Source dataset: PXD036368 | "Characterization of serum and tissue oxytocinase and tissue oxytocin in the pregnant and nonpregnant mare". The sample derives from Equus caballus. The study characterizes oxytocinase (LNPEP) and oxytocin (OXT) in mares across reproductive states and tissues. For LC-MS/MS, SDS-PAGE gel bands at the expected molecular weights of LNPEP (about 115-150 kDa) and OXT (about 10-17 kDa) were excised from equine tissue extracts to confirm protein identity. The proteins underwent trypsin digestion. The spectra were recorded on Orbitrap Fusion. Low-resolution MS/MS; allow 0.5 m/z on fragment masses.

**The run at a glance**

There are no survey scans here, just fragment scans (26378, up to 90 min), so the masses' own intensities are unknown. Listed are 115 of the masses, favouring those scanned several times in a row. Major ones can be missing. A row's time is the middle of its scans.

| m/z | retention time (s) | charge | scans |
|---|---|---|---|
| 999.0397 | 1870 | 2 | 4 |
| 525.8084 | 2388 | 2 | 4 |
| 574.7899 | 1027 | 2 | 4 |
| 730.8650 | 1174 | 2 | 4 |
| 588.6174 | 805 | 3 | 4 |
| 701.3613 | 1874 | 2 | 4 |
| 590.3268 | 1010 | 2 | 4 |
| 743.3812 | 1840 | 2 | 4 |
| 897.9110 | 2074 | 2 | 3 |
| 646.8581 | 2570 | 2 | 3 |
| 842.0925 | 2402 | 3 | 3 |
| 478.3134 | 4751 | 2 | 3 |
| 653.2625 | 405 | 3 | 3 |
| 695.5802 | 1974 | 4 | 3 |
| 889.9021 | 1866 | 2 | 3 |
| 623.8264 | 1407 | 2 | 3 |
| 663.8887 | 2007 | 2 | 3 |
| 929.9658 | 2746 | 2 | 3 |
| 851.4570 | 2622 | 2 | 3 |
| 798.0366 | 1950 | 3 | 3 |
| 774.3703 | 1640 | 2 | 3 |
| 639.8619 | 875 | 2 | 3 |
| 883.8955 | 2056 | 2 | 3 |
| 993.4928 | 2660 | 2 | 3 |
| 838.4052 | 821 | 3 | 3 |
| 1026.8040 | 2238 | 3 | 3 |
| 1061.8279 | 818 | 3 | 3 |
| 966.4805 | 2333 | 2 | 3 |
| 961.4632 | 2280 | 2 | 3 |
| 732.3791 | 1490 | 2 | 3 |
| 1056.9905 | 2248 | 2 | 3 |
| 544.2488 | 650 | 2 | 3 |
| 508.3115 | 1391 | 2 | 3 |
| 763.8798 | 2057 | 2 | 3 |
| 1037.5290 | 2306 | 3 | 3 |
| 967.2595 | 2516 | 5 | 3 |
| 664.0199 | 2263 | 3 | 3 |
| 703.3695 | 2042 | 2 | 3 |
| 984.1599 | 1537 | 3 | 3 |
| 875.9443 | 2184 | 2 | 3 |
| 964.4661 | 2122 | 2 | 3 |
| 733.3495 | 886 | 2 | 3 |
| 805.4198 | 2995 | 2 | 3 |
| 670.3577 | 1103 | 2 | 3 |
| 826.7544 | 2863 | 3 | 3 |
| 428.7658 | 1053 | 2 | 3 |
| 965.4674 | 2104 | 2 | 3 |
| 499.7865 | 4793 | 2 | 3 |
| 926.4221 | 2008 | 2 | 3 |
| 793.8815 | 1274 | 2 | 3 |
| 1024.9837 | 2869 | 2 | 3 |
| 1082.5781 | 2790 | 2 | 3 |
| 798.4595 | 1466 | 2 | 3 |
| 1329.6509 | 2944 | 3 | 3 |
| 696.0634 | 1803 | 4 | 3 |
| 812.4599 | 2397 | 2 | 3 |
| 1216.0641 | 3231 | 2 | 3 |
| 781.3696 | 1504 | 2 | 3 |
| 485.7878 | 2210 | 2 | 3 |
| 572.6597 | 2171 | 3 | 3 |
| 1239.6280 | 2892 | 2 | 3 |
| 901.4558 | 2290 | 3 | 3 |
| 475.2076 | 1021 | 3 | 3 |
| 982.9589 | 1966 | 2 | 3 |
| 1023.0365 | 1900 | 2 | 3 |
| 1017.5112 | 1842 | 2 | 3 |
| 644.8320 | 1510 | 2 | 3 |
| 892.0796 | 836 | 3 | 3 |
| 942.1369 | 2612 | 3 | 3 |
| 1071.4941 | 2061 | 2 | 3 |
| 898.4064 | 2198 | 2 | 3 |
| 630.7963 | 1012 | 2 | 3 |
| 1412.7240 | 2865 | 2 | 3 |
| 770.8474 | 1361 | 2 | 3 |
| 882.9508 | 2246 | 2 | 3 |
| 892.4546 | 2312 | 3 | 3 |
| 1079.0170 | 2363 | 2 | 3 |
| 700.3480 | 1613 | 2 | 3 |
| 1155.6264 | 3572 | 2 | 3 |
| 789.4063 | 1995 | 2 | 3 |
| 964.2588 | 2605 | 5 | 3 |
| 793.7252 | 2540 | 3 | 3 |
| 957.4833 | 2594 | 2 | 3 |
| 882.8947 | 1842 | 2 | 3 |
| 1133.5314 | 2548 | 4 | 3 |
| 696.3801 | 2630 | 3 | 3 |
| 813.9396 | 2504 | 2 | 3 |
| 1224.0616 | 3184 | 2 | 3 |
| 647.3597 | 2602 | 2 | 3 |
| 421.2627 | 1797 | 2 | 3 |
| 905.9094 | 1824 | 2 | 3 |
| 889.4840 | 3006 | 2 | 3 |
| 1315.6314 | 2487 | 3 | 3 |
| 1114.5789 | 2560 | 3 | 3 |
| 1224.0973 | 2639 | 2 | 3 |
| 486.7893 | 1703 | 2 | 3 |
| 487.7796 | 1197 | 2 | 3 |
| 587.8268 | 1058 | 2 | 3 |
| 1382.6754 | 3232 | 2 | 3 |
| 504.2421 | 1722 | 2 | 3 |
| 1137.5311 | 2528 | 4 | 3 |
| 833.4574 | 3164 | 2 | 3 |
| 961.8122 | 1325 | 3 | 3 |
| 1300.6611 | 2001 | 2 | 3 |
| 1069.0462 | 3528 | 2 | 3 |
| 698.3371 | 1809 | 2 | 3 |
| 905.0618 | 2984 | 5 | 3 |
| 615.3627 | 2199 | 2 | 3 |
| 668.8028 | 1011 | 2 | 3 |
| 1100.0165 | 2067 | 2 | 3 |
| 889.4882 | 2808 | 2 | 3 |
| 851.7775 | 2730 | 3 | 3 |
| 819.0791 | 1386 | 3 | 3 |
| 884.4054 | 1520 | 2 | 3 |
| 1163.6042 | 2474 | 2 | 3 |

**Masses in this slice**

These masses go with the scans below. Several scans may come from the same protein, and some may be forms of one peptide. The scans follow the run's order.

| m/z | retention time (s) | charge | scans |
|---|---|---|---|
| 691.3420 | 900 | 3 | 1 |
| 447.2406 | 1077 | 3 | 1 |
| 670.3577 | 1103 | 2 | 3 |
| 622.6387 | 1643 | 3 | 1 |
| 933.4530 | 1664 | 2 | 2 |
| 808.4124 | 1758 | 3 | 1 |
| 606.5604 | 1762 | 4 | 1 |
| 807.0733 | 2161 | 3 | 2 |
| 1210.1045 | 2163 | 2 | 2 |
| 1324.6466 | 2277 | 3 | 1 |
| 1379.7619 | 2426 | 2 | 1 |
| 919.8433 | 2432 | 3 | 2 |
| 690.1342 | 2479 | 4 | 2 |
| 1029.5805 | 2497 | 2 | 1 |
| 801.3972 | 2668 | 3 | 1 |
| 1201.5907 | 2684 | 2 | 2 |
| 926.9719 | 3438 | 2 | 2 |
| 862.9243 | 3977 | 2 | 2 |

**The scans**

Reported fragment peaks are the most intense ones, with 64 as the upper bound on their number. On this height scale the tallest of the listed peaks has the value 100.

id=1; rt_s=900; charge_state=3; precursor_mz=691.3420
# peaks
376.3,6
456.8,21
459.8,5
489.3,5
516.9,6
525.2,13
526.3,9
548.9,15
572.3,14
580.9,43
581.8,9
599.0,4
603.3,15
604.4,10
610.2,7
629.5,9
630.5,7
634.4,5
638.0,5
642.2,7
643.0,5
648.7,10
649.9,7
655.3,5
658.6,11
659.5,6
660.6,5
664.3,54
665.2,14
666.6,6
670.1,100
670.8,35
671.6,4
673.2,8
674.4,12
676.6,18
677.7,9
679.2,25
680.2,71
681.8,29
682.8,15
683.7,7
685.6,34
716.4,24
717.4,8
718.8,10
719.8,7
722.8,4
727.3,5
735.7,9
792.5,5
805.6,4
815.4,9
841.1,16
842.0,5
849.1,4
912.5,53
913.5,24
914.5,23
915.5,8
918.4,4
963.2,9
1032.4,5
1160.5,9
Annotation: y3 +SNR (376.3); y4 +I (489.3); y5 +N (603.3); y6 +L (716.4); y7 +V (815.4); y8 +P (912.5); y8++ (456.8); y11++ +QNQ (642.2); y12++ +G (670.8); y14++ +NR (805.6); y15++ +A (841.1); y17++ +PM(+15.99) (963.2); b8 (918.4); b8++ (459.8); b9 +N (1032.4); b9++ (516.9); b10 +Q (1160.5); b10++ (580.9); b11++ +P (629.5); b12++ +V (679.2); b13++ +L (735.7); b14++ +N (792.5); b15++ +I (849.1); parent-H2O+++ (685.6); y6 isotope (717.4); y8 isotope (913.5)
Best match: M(+15.99)PM(+15.99)ANRGQNQPVLNISNR - confident

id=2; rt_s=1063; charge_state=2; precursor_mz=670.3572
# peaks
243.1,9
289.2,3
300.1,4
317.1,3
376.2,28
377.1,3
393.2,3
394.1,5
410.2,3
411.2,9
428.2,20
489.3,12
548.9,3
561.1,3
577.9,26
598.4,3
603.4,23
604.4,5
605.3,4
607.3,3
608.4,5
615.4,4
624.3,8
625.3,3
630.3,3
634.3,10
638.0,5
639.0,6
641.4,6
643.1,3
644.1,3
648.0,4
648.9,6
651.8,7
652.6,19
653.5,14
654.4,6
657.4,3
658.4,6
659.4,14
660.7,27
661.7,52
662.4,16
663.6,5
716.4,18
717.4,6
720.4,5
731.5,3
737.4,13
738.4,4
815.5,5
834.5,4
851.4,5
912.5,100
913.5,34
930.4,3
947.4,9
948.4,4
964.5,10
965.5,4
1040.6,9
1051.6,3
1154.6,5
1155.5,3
Relative to scan 1, this peptide measures about 732.30 Da lighter. Recurring here: scan 1's y3, y4, y5, y6, y7 and y8. Shifted by that mass: scan 1's b9 to 300.1 (b3 here), b10 to 428.2 (b4 here).
Annotation: y2 +NR (289.2); y3 +S (376.2); y4 +I (489.3); y5 +N (603.4); y6 +L (716.4); y7 +V (815.5); y8 +P (912.5); y9 +Q (1040.6); y10 +N (1154.6); y10++ (577.9); b3 +GQN (300.1); b4 +Q (428.2); b6 +PV (624.3); b7 +L (737.4); b8 +N (851.4); b9 +I (964.5); b10 +S (1051.6); b4-H2O (410.2); b4-NH3 (411.2); b6-NH3 (607.3); b7-NH3 (720.4); b8-NH3 (834.5); b9-NH3 (947.4); parent-H2O++ (661.7); y3 isotope (377.1); y5 isotope (604.4); b6 isotope (625.3); y6 isotope (717.4); b7 isotope (738.4); y8 isotope (913.5); b9-NH3 isotope (948.4); b9 isotope (965.5); y10 isotope (1155.5)
Best match: GQNQPVLNISNR - confident

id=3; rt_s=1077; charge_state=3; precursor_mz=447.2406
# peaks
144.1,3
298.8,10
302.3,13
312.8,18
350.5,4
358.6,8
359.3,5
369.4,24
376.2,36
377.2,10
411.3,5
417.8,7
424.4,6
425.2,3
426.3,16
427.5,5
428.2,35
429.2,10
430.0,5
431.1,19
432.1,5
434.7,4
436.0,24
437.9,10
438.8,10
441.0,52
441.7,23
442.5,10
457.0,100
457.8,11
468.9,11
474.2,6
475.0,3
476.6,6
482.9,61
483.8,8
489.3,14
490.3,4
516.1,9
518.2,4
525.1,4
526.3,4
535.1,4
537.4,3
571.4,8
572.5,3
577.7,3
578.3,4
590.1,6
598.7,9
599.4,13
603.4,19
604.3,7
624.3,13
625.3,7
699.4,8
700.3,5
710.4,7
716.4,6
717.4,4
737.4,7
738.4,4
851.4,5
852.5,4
Same neutral mass as scan 2, in a different charge state and at about the same time. Shared peaks include scan 2's b4, b6, b7, b8, y3, y4, y5 and y6.
Annotation: y3 +SNR (376.2); y4 +I (489.3); y5 +N (603.4); y5++ (302.3); y6 +L (716.4); y6++ (358.6); y8++ +PV (457.0); b4 (428.2); b6 +PV (624.3); b6++ (312.8); b7 +L (737.4); b7++ (369.4); b8 +N (851.4); b8++ (426.3); b9++ +I (482.9); b10++ +S (526.3); y3 isotope (377.2); b4 isotope (429.2); y4 isotope (490.3); y5 isotope (604.3); b6 isotope (625.3); b7 isotope (738.4)
Best match: GQNQPVLNISNR - confident

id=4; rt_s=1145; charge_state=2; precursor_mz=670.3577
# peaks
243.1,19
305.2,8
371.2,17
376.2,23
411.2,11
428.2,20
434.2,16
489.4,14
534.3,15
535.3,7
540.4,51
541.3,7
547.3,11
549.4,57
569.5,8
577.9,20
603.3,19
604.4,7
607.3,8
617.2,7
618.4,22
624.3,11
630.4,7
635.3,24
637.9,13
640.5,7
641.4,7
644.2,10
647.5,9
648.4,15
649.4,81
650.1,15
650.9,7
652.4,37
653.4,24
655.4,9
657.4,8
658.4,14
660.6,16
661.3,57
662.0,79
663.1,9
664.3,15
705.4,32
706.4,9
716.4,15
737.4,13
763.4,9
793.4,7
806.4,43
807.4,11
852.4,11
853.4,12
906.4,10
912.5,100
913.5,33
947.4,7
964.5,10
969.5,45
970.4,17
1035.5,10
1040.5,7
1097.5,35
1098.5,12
Same neutral mass as scan 3, at another charge. Shared peaks include scan 3's b4, b6, b7, y3, y4, y5 and y6.
Annotation: y3 +SNR (376.2); y4 +I (489.4); y5 +N (603.3); y6 +L (716.4); y8 +PV (912.5); y9 +Q (1040.5); y10++ +N (577.9); b4 (428.2); b6 +PV (624.3); b7 +L (737.4); b9 +NI (964.5); b4-NH3 (411.2); b6-NH3 (607.3); b9-NH3 (947.4); parent-H2O++ (661.3); y5 isotope (604.4); y8 isotope (913.5)
Best match: GQNQPVLNISNR - confident

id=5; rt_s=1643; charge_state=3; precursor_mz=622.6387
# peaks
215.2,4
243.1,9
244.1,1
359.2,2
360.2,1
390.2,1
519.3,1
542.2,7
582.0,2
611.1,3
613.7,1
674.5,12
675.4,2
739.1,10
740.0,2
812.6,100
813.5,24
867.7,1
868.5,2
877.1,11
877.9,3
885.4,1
Annotation: y12++ (674.5); y13++ +E (739.1); y14++ +F (812.6); y14+++ (542.2); y15++ +E (877.1); b2 +IE (243.1); a2 (215.2)
Best match: IEFEGQSVAFEDPNKR - probable

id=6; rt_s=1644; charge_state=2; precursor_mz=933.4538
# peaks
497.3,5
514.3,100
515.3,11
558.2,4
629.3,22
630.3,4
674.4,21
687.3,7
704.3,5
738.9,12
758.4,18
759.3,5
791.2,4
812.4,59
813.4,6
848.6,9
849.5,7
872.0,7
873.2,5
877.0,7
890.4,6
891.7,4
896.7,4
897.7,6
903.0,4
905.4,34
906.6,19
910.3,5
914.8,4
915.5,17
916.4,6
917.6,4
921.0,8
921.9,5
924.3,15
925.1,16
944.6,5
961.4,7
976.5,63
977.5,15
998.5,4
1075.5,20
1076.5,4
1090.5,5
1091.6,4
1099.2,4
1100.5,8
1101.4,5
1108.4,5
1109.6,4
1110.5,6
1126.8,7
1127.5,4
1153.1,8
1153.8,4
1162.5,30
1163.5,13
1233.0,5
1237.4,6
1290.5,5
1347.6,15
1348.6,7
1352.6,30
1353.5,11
Same neutral mass as scan 5, at another charge and at about the same time. Recurring here: scan 5's y12++, y13++, y14++ and y15++.
Annotation: y4 (514.3); y5 +D (629.3); y6 +E (758.4); y7 +F (905.4); y8 +A (976.5); y9 +V (1075.5); y10 +S (1162.5); y12 +GQ (1347.6); y12++ (674.4); y13++ +E (738.9); y14++ +F (812.4); y15++ +E (877.0); b6 (704.3); b7 +S (791.2); b8 +V (890.4); b9 +A (961.4); b10 +F (1108.4); b11 +E (1237.4); b12 +D (1352.6); y4-NH3 (497.3); b5-H2O (558.2); b6-NH3 (687.3); b10-H2O (1090.5); parent-H2O++ (924.3); y4 isotope (515.3); y5 isotope (630.3); y6 isotope (759.3); y7 isotope (906.6); y8 isotope (977.5); y9 isotope (1076.5); y10 isotope (1163.5); y12 isotope (1348.6); b12 isotope (1353.5)
Best match: IEFEGQSVAFEDPNKR - confident

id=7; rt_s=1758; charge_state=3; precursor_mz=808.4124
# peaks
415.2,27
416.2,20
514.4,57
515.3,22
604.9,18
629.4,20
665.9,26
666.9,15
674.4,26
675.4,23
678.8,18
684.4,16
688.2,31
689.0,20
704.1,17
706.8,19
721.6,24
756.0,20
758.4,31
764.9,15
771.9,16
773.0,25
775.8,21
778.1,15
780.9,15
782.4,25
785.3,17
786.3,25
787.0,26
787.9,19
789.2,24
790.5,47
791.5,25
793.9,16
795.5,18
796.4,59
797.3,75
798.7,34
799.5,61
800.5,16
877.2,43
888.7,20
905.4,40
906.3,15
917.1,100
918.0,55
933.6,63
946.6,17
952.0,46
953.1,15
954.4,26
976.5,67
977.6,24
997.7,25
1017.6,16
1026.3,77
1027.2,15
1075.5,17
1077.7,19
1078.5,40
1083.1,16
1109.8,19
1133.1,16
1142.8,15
Compared with scan 6, the neutral mass is about 557.32 Da heavier. Recurring here: scan 6's y4, y5, y6, y7, y8, y9, y12++ and y15++.
Annotation: y4 (514.4); y5 +D (629.4); y6 +E (758.4); y7 +F (905.4); y8 +A (976.5); y9 +V (1075.5); y12++ +GQS (674.4); y15++ +EFE (877.2); y16++ +I (933.6); y17++ +K (997.7); y18++ +G (1026.3); y20++ +TL (1133.1); b8-H2O (782.4); y4 isotope (515.3); y7 isotope (906.3); y8 isotope (977.6)
Best match: GTTLGKIEFEGQSVAFEDPNKR - confident

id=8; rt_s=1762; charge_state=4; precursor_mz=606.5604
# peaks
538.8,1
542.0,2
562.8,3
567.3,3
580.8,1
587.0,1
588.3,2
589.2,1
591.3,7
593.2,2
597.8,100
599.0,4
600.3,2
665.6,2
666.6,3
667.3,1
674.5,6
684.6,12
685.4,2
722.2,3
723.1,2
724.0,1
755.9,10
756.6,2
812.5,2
Annotation: y12++ (674.5); y18+++ (684.6); y20+++ +TL (755.9); b11++ (567.3)
Best match: GTTLGKIEFEGQSVAFEDPNKR - probable

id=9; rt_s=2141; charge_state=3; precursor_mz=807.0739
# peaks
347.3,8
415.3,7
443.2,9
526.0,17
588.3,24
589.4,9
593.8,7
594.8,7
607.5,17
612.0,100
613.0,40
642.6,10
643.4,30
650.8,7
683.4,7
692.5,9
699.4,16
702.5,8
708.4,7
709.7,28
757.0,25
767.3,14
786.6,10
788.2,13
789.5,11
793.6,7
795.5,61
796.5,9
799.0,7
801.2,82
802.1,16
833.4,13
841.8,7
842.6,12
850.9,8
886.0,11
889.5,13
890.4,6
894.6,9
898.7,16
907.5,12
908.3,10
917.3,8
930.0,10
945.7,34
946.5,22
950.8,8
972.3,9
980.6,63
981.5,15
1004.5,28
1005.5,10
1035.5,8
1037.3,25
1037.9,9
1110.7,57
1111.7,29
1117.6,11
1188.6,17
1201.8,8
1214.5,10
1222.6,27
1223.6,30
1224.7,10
Annotation: y5 (588.3); y8 +STL (889.5); y9 +D (1004.5); y10 +L (1117.6); y11 +A (1188.6); y11++ (594.8); y16++ (894.6); y17++ +A (930.0); y18++ +T (980.6); y19++ +I (1037.3); y20++ +F (1110.7); b3 +QAF (347.3); b13++ (708.4); y6-H2O (683.4); b4-NH3 (443.2); b13-H2O++ (699.4); b14-H2O++ (757.0); b16-H2O++ (850.9); b17-H2O++ (907.5); parent-H2O+++ (801.2); y5 isotope (589.4); y8 isotope (890.4); y9 isotope (1005.5)
Best match: QAFITAQNHGYALDSTLPTGWK - confident

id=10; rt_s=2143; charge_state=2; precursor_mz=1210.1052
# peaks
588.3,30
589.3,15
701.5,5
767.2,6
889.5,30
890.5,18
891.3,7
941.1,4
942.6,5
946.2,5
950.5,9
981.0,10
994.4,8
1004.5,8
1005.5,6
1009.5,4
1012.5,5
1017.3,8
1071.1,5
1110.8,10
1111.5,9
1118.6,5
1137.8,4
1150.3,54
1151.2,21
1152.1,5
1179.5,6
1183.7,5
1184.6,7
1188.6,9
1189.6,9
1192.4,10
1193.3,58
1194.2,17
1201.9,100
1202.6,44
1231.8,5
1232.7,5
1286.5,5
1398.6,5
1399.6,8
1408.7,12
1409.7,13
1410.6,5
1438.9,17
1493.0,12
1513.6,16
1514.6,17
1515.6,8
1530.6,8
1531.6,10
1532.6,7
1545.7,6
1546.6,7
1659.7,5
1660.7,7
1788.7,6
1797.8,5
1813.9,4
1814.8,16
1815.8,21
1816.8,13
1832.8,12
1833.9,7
Same neutral mass as scan 9, in a different charge state and at about the same time. The peaks in common include scan 9's y5, y8, y9, y11 and y20++.
Annotation: y5 (588.3); y6 +L (701.5); y8 +ST (889.5); y9 +D (1004.5); y11 +AL (1188.6); y13 +GY (1408.7); y14 +H (1545.7); y15 +N (1659.7); y20++ (1110.8); b11 (1231.8); b14 +ALD (1530.6); b9-NH3 (994.4); b13-NH3 (1398.6); b14-NH3 (1513.6); b17-H2O (1813.9); b17-NH3 (1814.8); y5 isotope (589.3); y8 isotope (890.5); y9 isotope (1005.5); y13 isotope (1409.7); b14-NH3 isotope (1514.6); y14 isotope (1546.6); b17-NH3 isotope (1815.8)
Best match: QAFITAQNHGYALDSTLPTGWK - probable

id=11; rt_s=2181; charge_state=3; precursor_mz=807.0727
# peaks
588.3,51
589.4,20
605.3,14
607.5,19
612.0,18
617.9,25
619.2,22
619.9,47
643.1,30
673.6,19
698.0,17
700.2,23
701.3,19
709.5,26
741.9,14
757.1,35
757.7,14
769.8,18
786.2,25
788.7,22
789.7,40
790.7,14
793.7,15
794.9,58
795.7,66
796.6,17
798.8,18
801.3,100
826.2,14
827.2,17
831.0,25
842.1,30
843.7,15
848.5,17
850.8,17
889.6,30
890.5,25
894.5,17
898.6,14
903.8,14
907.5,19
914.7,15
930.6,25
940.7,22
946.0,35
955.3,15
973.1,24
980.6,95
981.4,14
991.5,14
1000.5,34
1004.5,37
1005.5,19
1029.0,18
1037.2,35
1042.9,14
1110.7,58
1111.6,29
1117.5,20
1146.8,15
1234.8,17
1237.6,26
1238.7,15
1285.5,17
The same neutral mass as scan 10, in a different charge state. Recurring here: that scan's y5, y8, y9 and y20++.
Annotation: y5 (588.3); y8 +STL (889.6); y9 +D (1004.5); y10 +L (1117.5); y16++ (894.5); y18++ +TA (980.6); y19++ +I (1037.2); y20++ +F (1110.7); b14-H2O++ (757.1); parent-H2O+++ (801.3); y5 isotope (589.4); y9 isotope (1005.5)
Best match: QAFITAQNHGYALDSTLPTGWK - probable

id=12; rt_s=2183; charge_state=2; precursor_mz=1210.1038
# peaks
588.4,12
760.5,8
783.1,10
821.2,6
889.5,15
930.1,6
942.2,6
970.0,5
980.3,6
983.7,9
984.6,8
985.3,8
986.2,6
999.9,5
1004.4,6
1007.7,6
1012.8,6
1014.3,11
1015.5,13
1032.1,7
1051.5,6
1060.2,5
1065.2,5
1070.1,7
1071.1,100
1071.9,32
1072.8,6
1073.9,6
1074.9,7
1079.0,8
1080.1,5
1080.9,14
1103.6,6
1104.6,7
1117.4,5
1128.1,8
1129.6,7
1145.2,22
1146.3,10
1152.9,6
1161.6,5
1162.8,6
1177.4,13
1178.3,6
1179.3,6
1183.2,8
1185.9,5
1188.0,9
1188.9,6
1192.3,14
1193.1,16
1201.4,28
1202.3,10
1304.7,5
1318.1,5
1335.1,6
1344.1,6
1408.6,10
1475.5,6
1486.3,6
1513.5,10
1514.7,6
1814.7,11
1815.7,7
Same precursor as scan 10. The peaks in common include scan 10's y5, y8, y9 and y13.
Annotation: y5 (588.4); y8 +STL (889.5); y9 +D (1004.4); y10 +L (1117.4); y13 +GYA (1408.6); y17++ (930.1); b7 (760.5); b19++ (1015.5); b10-NH3 (1051.5); b14-NH3 (1513.5); a9 (983.7); parent-H2O++ (1201.4); b14-NH3 isotope (1514.7)
Best match: QAFITAQNHGYALDSTLPTGWK - confident

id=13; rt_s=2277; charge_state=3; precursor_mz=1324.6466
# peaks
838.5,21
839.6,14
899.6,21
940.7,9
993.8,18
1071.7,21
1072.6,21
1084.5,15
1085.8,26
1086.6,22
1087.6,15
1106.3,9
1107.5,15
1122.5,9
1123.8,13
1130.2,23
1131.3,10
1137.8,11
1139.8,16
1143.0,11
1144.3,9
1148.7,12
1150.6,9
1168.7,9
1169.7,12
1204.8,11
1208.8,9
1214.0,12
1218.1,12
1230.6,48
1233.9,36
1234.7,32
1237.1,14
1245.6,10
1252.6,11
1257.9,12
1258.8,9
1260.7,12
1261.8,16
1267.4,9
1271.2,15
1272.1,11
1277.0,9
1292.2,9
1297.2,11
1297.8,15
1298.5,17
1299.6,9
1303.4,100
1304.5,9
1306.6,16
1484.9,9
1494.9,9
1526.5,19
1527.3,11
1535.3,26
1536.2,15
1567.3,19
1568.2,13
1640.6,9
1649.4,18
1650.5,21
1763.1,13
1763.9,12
Annotation: y8 (838.5); y10 +FH (1122.5); y16++ (899.6); y19++ +ESK (1071.7); y23++ (1298.5); y29++ (1649.4); y31++ +NI (1763.1); b27++ (1567.3); b33+++ (1233.9); y8 isotope (839.6)
Best match: SLFVNINDQTNEGIM(+15.99)HESKPFFGVQFHPEVSPGPR at M+1 - probable

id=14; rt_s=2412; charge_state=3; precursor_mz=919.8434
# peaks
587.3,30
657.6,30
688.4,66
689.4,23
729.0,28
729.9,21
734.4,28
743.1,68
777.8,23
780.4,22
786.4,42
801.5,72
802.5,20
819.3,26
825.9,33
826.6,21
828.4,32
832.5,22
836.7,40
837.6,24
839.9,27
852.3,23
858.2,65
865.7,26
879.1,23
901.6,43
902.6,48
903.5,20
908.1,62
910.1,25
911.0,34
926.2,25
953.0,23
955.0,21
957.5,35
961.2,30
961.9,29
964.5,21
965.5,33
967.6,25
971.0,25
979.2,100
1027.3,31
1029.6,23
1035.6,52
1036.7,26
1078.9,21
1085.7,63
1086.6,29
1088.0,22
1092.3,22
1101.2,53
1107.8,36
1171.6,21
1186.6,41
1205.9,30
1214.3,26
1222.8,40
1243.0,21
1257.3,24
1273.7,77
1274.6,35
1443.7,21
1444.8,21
Annotation: y7 (587.3); y8 +T (688.4); y9 +I (801.5); y12 +GNL (1085.7); y13 +T (1186.6); y14 +S (1273.7); y16 +GI (1443.7); y20++ (965.5); y21++ +K (1029.6); y22++ +R (1107.8); b8 (957.5); b13++ (743.1); b14++ +S (786.4); b16++ +TG (865.7); b18++ +NL (979.2); b19++ +I (1035.6); b22++ +TGL (1171.6); y8 isotope (689.4); y9 isotope (802.5); y12 isotope (1086.6); y14 isotope (1274.6); y16 isotope (1444.8)
Best match: VLESDRKEPLFGISTGNLITGLAAGAK - confident

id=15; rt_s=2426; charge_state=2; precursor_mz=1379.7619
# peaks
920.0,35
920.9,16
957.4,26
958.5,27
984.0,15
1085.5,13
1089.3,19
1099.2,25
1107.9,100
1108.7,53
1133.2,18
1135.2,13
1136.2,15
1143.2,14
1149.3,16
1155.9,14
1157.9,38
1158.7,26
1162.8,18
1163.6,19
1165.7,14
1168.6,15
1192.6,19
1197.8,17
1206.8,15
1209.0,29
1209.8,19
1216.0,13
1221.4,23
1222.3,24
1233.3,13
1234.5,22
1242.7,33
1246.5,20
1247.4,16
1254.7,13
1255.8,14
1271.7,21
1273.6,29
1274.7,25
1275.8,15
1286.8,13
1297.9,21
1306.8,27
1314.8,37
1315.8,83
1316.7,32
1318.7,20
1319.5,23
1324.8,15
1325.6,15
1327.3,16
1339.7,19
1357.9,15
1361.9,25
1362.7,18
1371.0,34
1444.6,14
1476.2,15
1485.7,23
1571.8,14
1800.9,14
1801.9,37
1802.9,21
Annotation: y12 (1085.5); y14 +ST (1273.6); y19 (1800.9); y22++ +RKE (1107.9); b8 (957.4); b11 +PLF (1314.8); b14 +GIS (1571.8); y13-H2O (1168.6); parent-NH3++ (1371.0); y14 isotope (1274.7)
Best match: VLESDRKEPLFGISTGNLITGLAAGAK at M+1 - unlikely; or VLESDRKEPLFGISTGN(+0.98)LITGLAAGAK - unlikely
Either deamidation, or the instrument picked a heavier isotope.

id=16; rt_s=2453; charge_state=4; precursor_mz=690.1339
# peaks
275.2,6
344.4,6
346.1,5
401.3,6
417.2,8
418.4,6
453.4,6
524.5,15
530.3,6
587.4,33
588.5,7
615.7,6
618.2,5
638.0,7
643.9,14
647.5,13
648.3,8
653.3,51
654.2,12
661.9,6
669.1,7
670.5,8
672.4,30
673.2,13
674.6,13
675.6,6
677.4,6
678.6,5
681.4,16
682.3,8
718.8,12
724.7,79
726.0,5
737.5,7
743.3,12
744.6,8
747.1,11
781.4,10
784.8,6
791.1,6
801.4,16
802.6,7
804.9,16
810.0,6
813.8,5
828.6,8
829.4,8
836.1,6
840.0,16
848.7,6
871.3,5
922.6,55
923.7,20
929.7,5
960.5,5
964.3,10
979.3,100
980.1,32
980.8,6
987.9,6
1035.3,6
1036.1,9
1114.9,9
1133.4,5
The same neutral mass as scan 14, in a different charge state. The peaks in common include that scan's b18++, y7 and y9.
Annotation: y3 +GAK (275.2); y4 +A (346.1); y5 +A (417.2); y6 +L (530.3); y7 +G (587.4); y9 +IT (801.4); b17++ (922.6); b18++ +L (979.3); b18+++ (653.3); b20+++ +IT (724.7); b21++ +G (1114.9); b22+++ +L (781.4); b23+++ +A (804.9); y8-H2O (670.5); a6 (672.4); y7 isotope (588.5); y9 isotope (802.6)
Best match: VLESDRKEPLFGISTGNLITGLAAGAK - confident

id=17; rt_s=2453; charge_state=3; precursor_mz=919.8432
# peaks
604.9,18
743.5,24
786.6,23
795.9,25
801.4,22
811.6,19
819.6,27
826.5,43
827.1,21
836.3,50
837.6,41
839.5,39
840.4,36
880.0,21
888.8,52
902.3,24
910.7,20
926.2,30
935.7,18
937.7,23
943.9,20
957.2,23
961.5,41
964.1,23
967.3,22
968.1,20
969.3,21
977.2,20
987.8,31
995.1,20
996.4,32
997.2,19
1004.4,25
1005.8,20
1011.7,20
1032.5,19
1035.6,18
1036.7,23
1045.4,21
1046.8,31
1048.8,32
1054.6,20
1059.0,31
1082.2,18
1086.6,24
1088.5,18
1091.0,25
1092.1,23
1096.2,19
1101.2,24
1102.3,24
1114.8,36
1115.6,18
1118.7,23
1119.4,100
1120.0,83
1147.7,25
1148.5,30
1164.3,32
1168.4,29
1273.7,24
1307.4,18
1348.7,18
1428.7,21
Same precursor as scan 14. The peaks in common include scan 14's b14++, b19++, y9 and y14.
Annotation: y9 (801.4); y14 (1273.7); y17++ +FGI (795.9); b9 (1054.6); b14++ (786.6); b19++ (1035.6); b21++ +TG (1114.8); y11-NH3 (1011.7)
Best match: VLESDRKEPLFGISTGNLITGLAAGAK - probable

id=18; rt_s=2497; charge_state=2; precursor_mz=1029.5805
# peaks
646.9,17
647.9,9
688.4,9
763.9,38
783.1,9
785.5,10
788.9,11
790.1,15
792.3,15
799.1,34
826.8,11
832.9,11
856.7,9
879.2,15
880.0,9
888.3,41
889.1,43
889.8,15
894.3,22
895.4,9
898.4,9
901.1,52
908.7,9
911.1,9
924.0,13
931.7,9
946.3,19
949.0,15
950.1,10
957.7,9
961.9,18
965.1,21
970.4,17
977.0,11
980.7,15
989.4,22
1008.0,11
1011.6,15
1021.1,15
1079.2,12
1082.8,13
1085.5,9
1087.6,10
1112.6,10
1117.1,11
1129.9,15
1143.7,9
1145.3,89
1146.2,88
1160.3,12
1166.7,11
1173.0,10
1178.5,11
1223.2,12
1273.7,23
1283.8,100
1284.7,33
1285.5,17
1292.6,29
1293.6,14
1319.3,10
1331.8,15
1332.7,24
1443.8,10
Compared with scan 14, this peptide measures about 699.36 Da lighter. The peaks in common include that scan's y8, y12, y14 and y16.
Annotation: y8 (688.4); y12 (1085.5); y14 +ST (1273.7); y16 +GI (1443.8); y19++ +PLF (901.1); b7 (785.5); y11-NH3 (1011.6)
Best match: KEPLFGISTGNLITGLAAGAK - probable

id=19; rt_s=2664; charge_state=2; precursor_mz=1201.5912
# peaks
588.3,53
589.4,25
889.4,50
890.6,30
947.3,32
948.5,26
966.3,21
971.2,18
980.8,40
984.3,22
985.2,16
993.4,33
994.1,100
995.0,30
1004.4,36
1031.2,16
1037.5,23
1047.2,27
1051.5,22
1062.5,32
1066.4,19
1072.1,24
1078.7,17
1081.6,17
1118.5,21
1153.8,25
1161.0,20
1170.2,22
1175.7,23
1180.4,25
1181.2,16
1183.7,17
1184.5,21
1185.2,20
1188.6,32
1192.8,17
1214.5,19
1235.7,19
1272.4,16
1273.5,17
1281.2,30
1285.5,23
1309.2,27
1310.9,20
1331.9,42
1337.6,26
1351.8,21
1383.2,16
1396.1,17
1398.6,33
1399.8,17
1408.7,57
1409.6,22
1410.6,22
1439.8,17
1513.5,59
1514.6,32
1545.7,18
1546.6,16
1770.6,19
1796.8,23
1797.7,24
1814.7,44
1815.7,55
Relative to scan 12, the neutral mass is about 17.03 Da lighter. Recurring here: scan 12's y5, y8, y9 and y13.
Annotation: y5 (588.3); y8 +STL (889.4); y9 +D (1004.4); y11 +AL (1188.6); y13 +GY (1408.7); y14 +H (1545.7); y18++ (980.8); b10 (1051.5); b11 +Y (1214.5); b12 +A (1285.5); b13 +L (1398.6); b14 +D (1513.5); b17 +STL (1814.7); b17-H2O (1796.8); parent-H2O++ (1192.8); y5 isotope (589.4); y8 isotope (890.6); b13 isotope (1399.8); y13 isotope (1409.6); b14 isotope (1514.6); y14 isotope (1546.6); b17-H2O isotope (1797.7); b17 isotope (1815.7)
Best match: (-17.03)-QAFITAQNHGYALDSTLPTGWK - probable

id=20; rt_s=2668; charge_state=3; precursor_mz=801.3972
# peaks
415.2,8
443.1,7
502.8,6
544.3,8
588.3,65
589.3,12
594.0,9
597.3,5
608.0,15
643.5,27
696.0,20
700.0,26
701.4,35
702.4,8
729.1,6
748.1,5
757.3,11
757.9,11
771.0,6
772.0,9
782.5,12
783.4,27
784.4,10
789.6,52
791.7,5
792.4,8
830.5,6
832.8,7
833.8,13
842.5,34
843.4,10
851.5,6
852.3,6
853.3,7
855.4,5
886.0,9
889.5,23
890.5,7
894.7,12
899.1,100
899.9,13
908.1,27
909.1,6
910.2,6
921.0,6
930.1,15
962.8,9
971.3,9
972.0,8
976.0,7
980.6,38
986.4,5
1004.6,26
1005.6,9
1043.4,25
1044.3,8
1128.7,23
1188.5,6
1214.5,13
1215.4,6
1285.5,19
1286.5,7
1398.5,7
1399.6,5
The same neutral mass as scan 19, in a different charge state and at about the same time. The peaks in common include that scan's b11, b12, b13, y5, y8, y9, y11 and y18++.
Annotation: y5 (588.3); y6 +L (701.4); y8 +ST (889.5); y9 +D (1004.6); y9++ (502.8); y11 +AL (1188.5); y15++ (830.5); y16++ +Q (894.7); y17++ +A (930.1); y18++ +T (980.6); b4 (443.1); b5 +T (544.3); b11 (1214.5); b11++ (608.0); b12 +A (1285.5); b12++ (643.5); b13 +L (1398.5); b13++ (700.0); b14++ +D (757.3); b16++ +ST (851.5); b17++ +L (908.1); b21++ (1128.7); y9-H2O (986.4); y13-H2O++ (696.0); y17-H2O++ (921.0); b6-H2O (597.3); b16-H2O++ (842.5); b17-H2O++ (899.1); a4 (415.2); y5 isotope (589.3); y6 isotope (702.4); y8 isotope (890.5); y9 isotope (1005.6); b11 isotope (1215.4); b12 isotope (1286.5); b13 isotope (1399.6)
Best match: (-17.03)-QAFITAQNHGYALDSTLPTGWK - confident

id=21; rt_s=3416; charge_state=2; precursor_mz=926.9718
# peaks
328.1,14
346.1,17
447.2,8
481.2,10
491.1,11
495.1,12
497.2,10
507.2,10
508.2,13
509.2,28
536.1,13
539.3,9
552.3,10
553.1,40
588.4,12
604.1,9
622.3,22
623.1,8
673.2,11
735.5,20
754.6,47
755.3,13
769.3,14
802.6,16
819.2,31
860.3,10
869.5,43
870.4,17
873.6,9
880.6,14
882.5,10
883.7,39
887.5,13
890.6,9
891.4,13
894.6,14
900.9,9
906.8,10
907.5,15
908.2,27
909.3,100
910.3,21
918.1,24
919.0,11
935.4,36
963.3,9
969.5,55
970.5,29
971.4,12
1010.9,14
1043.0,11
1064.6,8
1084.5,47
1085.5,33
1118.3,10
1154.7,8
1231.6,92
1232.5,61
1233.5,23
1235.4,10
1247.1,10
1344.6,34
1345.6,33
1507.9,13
Annotation: y5 (588.4); y6 +F (735.5); y7 +F (882.5); y8 +S (969.5); y9 +D (1084.5); y10 +F (1231.6); y11 +L (1344.6); y12 +Y (1507.9); y12++ (754.6); y13++ +E (819.2); y14++ +T (869.5); b3 +DTE (346.1); b4 +Y (509.2); b5 +L (622.3); b6 +F (769.3); b9 +DSF (1118.3); b3-H2O (328.1); b4-H2O (491.1); b5-H2O (604.1); a4 (481.2); parent-H2O++ (918.1); b5 isotope (623.1); y8 isotope (970.5); y9 isotope (1085.5); y10 isotope (1232.5); y11 isotope (1345.6)
Best match: DTEYLFDSFFSLIKK - confident

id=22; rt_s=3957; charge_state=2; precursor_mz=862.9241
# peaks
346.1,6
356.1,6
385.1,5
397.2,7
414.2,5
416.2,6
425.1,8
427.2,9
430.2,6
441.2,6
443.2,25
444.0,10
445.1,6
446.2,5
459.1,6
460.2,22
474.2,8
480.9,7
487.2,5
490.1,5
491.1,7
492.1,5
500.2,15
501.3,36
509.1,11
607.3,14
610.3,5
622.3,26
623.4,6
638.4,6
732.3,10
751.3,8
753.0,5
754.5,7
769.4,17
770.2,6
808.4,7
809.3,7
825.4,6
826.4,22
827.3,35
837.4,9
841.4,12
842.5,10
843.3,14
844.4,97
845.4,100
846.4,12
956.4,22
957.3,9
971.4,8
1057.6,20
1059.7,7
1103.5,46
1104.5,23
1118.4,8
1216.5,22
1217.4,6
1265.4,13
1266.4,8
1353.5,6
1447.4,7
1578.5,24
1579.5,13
Compared with scan 21, this peptide measures about 128.10 Da lighter. Shared peaks include that scan's b3, b4, b5, b6 and b9. Moved by the same mass: scan 21's y5 to 460.2 (y4 here), y6 to 607.3 (y5 here), y7 to 754.5 (y6 here), y8 to 841.4 (y7 here), y9 to 956.4 (y8 here).
Annotation: y4 (460.2); y5 +F (607.3); y6 +F (754.5); y7 +S (841.4); y8 +D (956.4); y9 +F (1103.5); y10 +L (1216.5); b3 +DTE (346.1); b4 +Y (509.1); b5 +L (622.3); b6 +F (769.4); b8 +DS (971.4); b9 +F (1118.4); b10 +F (1265.4); b13 +SLI (1578.5); y3-NH3 (356.1); y4-NH3 (443.2); b4-H2O (491.1); b6-H2O (751.3); y4-NH3 isotope (444.0); b5 isotope (623.4); y8 isotope (957.3); y9 isotope (1104.5); y10 isotope (1217.4); b10 isotope (1266.4); b13 isotope (1579.5)
Best match: DTEYLFDSFFSLIK - confident

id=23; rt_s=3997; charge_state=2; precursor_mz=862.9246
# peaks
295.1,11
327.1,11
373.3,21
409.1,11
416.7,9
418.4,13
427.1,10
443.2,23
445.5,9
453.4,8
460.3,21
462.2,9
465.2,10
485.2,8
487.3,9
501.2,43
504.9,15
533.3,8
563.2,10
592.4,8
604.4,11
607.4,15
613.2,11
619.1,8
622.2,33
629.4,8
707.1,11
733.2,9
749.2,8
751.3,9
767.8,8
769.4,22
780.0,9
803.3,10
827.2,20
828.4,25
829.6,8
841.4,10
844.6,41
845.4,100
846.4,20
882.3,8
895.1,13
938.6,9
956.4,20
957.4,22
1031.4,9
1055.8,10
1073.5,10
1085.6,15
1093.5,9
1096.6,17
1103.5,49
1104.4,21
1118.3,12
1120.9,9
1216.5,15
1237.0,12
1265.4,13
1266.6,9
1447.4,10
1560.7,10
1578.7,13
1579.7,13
The same precursor as scan 22. Shared peaks include that scan's b10, b13, y4, y5, y7, y8, y9 and y10.
Annotation: y3 +LIK (373.3); y4 +S (460.3); y5 +F (607.4); y7 +SF (841.4); y8 +D (956.4); y9 +F (1103.5); y10 +L (1216.5); b5 (622.2); b6 +F (769.4); b9 +DSF (1118.3); b10 +F (1265.4); b13 +SLI (1578.7); b6-H2O (751.3); b13-H2O (1560.7); y9 isotope (1104.4); b10 isotope (1266.6); b13 isotope (1579.7)
Best match: DTEYLFDSFFSLIK - confident

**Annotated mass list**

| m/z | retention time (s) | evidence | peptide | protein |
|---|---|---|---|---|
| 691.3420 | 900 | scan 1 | M(+15.99)PM(+15.99)ANRGQNQPVLNISNR | CPS1 |
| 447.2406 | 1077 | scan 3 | GQNQPVLNISNR | CPS1 |
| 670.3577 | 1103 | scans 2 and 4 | GQNQPVLNISNR | CPS1 |
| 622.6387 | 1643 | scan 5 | IEFEGQSVAFEDPNKR | CPS1 |
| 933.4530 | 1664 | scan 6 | IEFEGQSVAFEDPNKR | CPS1 |
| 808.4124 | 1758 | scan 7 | GTTLGKIEFEGQSVAFEDPNKR | CPS1 |
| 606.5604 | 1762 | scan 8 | GTTLGKIEFEGQSVAFEDPNKR | CPS1 |
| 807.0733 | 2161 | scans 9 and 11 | QAFITAQNHGYALDSTLPTGWK | CPS1 |
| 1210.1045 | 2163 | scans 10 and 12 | QAFITAQNHGYALDSTLPTGWK | CPS1 |
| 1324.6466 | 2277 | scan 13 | SLFVNINDQTNEGIM(+15.99)HESKPFFGVQFHPEVSPGPR at M+1 | CPS1 |
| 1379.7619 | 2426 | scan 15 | VLESDRKEPLFGISTGNLITGLAAGAK at M+1 (only a guess) | CPS1, if the peptide is right |
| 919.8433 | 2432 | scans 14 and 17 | VLESDRKEPLFGISTGNLITGLAAGAK | CPS1 |
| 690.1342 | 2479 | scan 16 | VLESDRKEPLFGISTGNLITGLAAGAK | CPS1 |
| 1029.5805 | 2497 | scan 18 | KEPLFGISTGNLITGLAAGAK | CPS1 |
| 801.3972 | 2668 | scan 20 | (-17.03)-QAFITAQNHGYALDSTLPTGWK | CPS1 |
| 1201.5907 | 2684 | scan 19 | (-17.03)-QAFITAQNHGYALDSTLPTGWK | CPS1 |
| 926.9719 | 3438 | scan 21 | DTEYLFDSFFSLIKK | CPS1 |
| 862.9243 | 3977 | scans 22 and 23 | DTEYLFDSFFSLIK | CPS1 |

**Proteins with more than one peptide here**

- Scans 1, 2, 3, 4, 5, 6, 7, 8, 9, 10, 11, 12, 13, 14, 16, 17, 18, 19, 20, 21, 22 and 23: 10 peptides of Carbamoyl-phosphate synthase [ammonia], mitochondrial (CPS1, A0A5F5PLR6). These scans cover residues 193-214, 297-323 and 327-416 of its 1516 residues. Scan 15 may belong here too.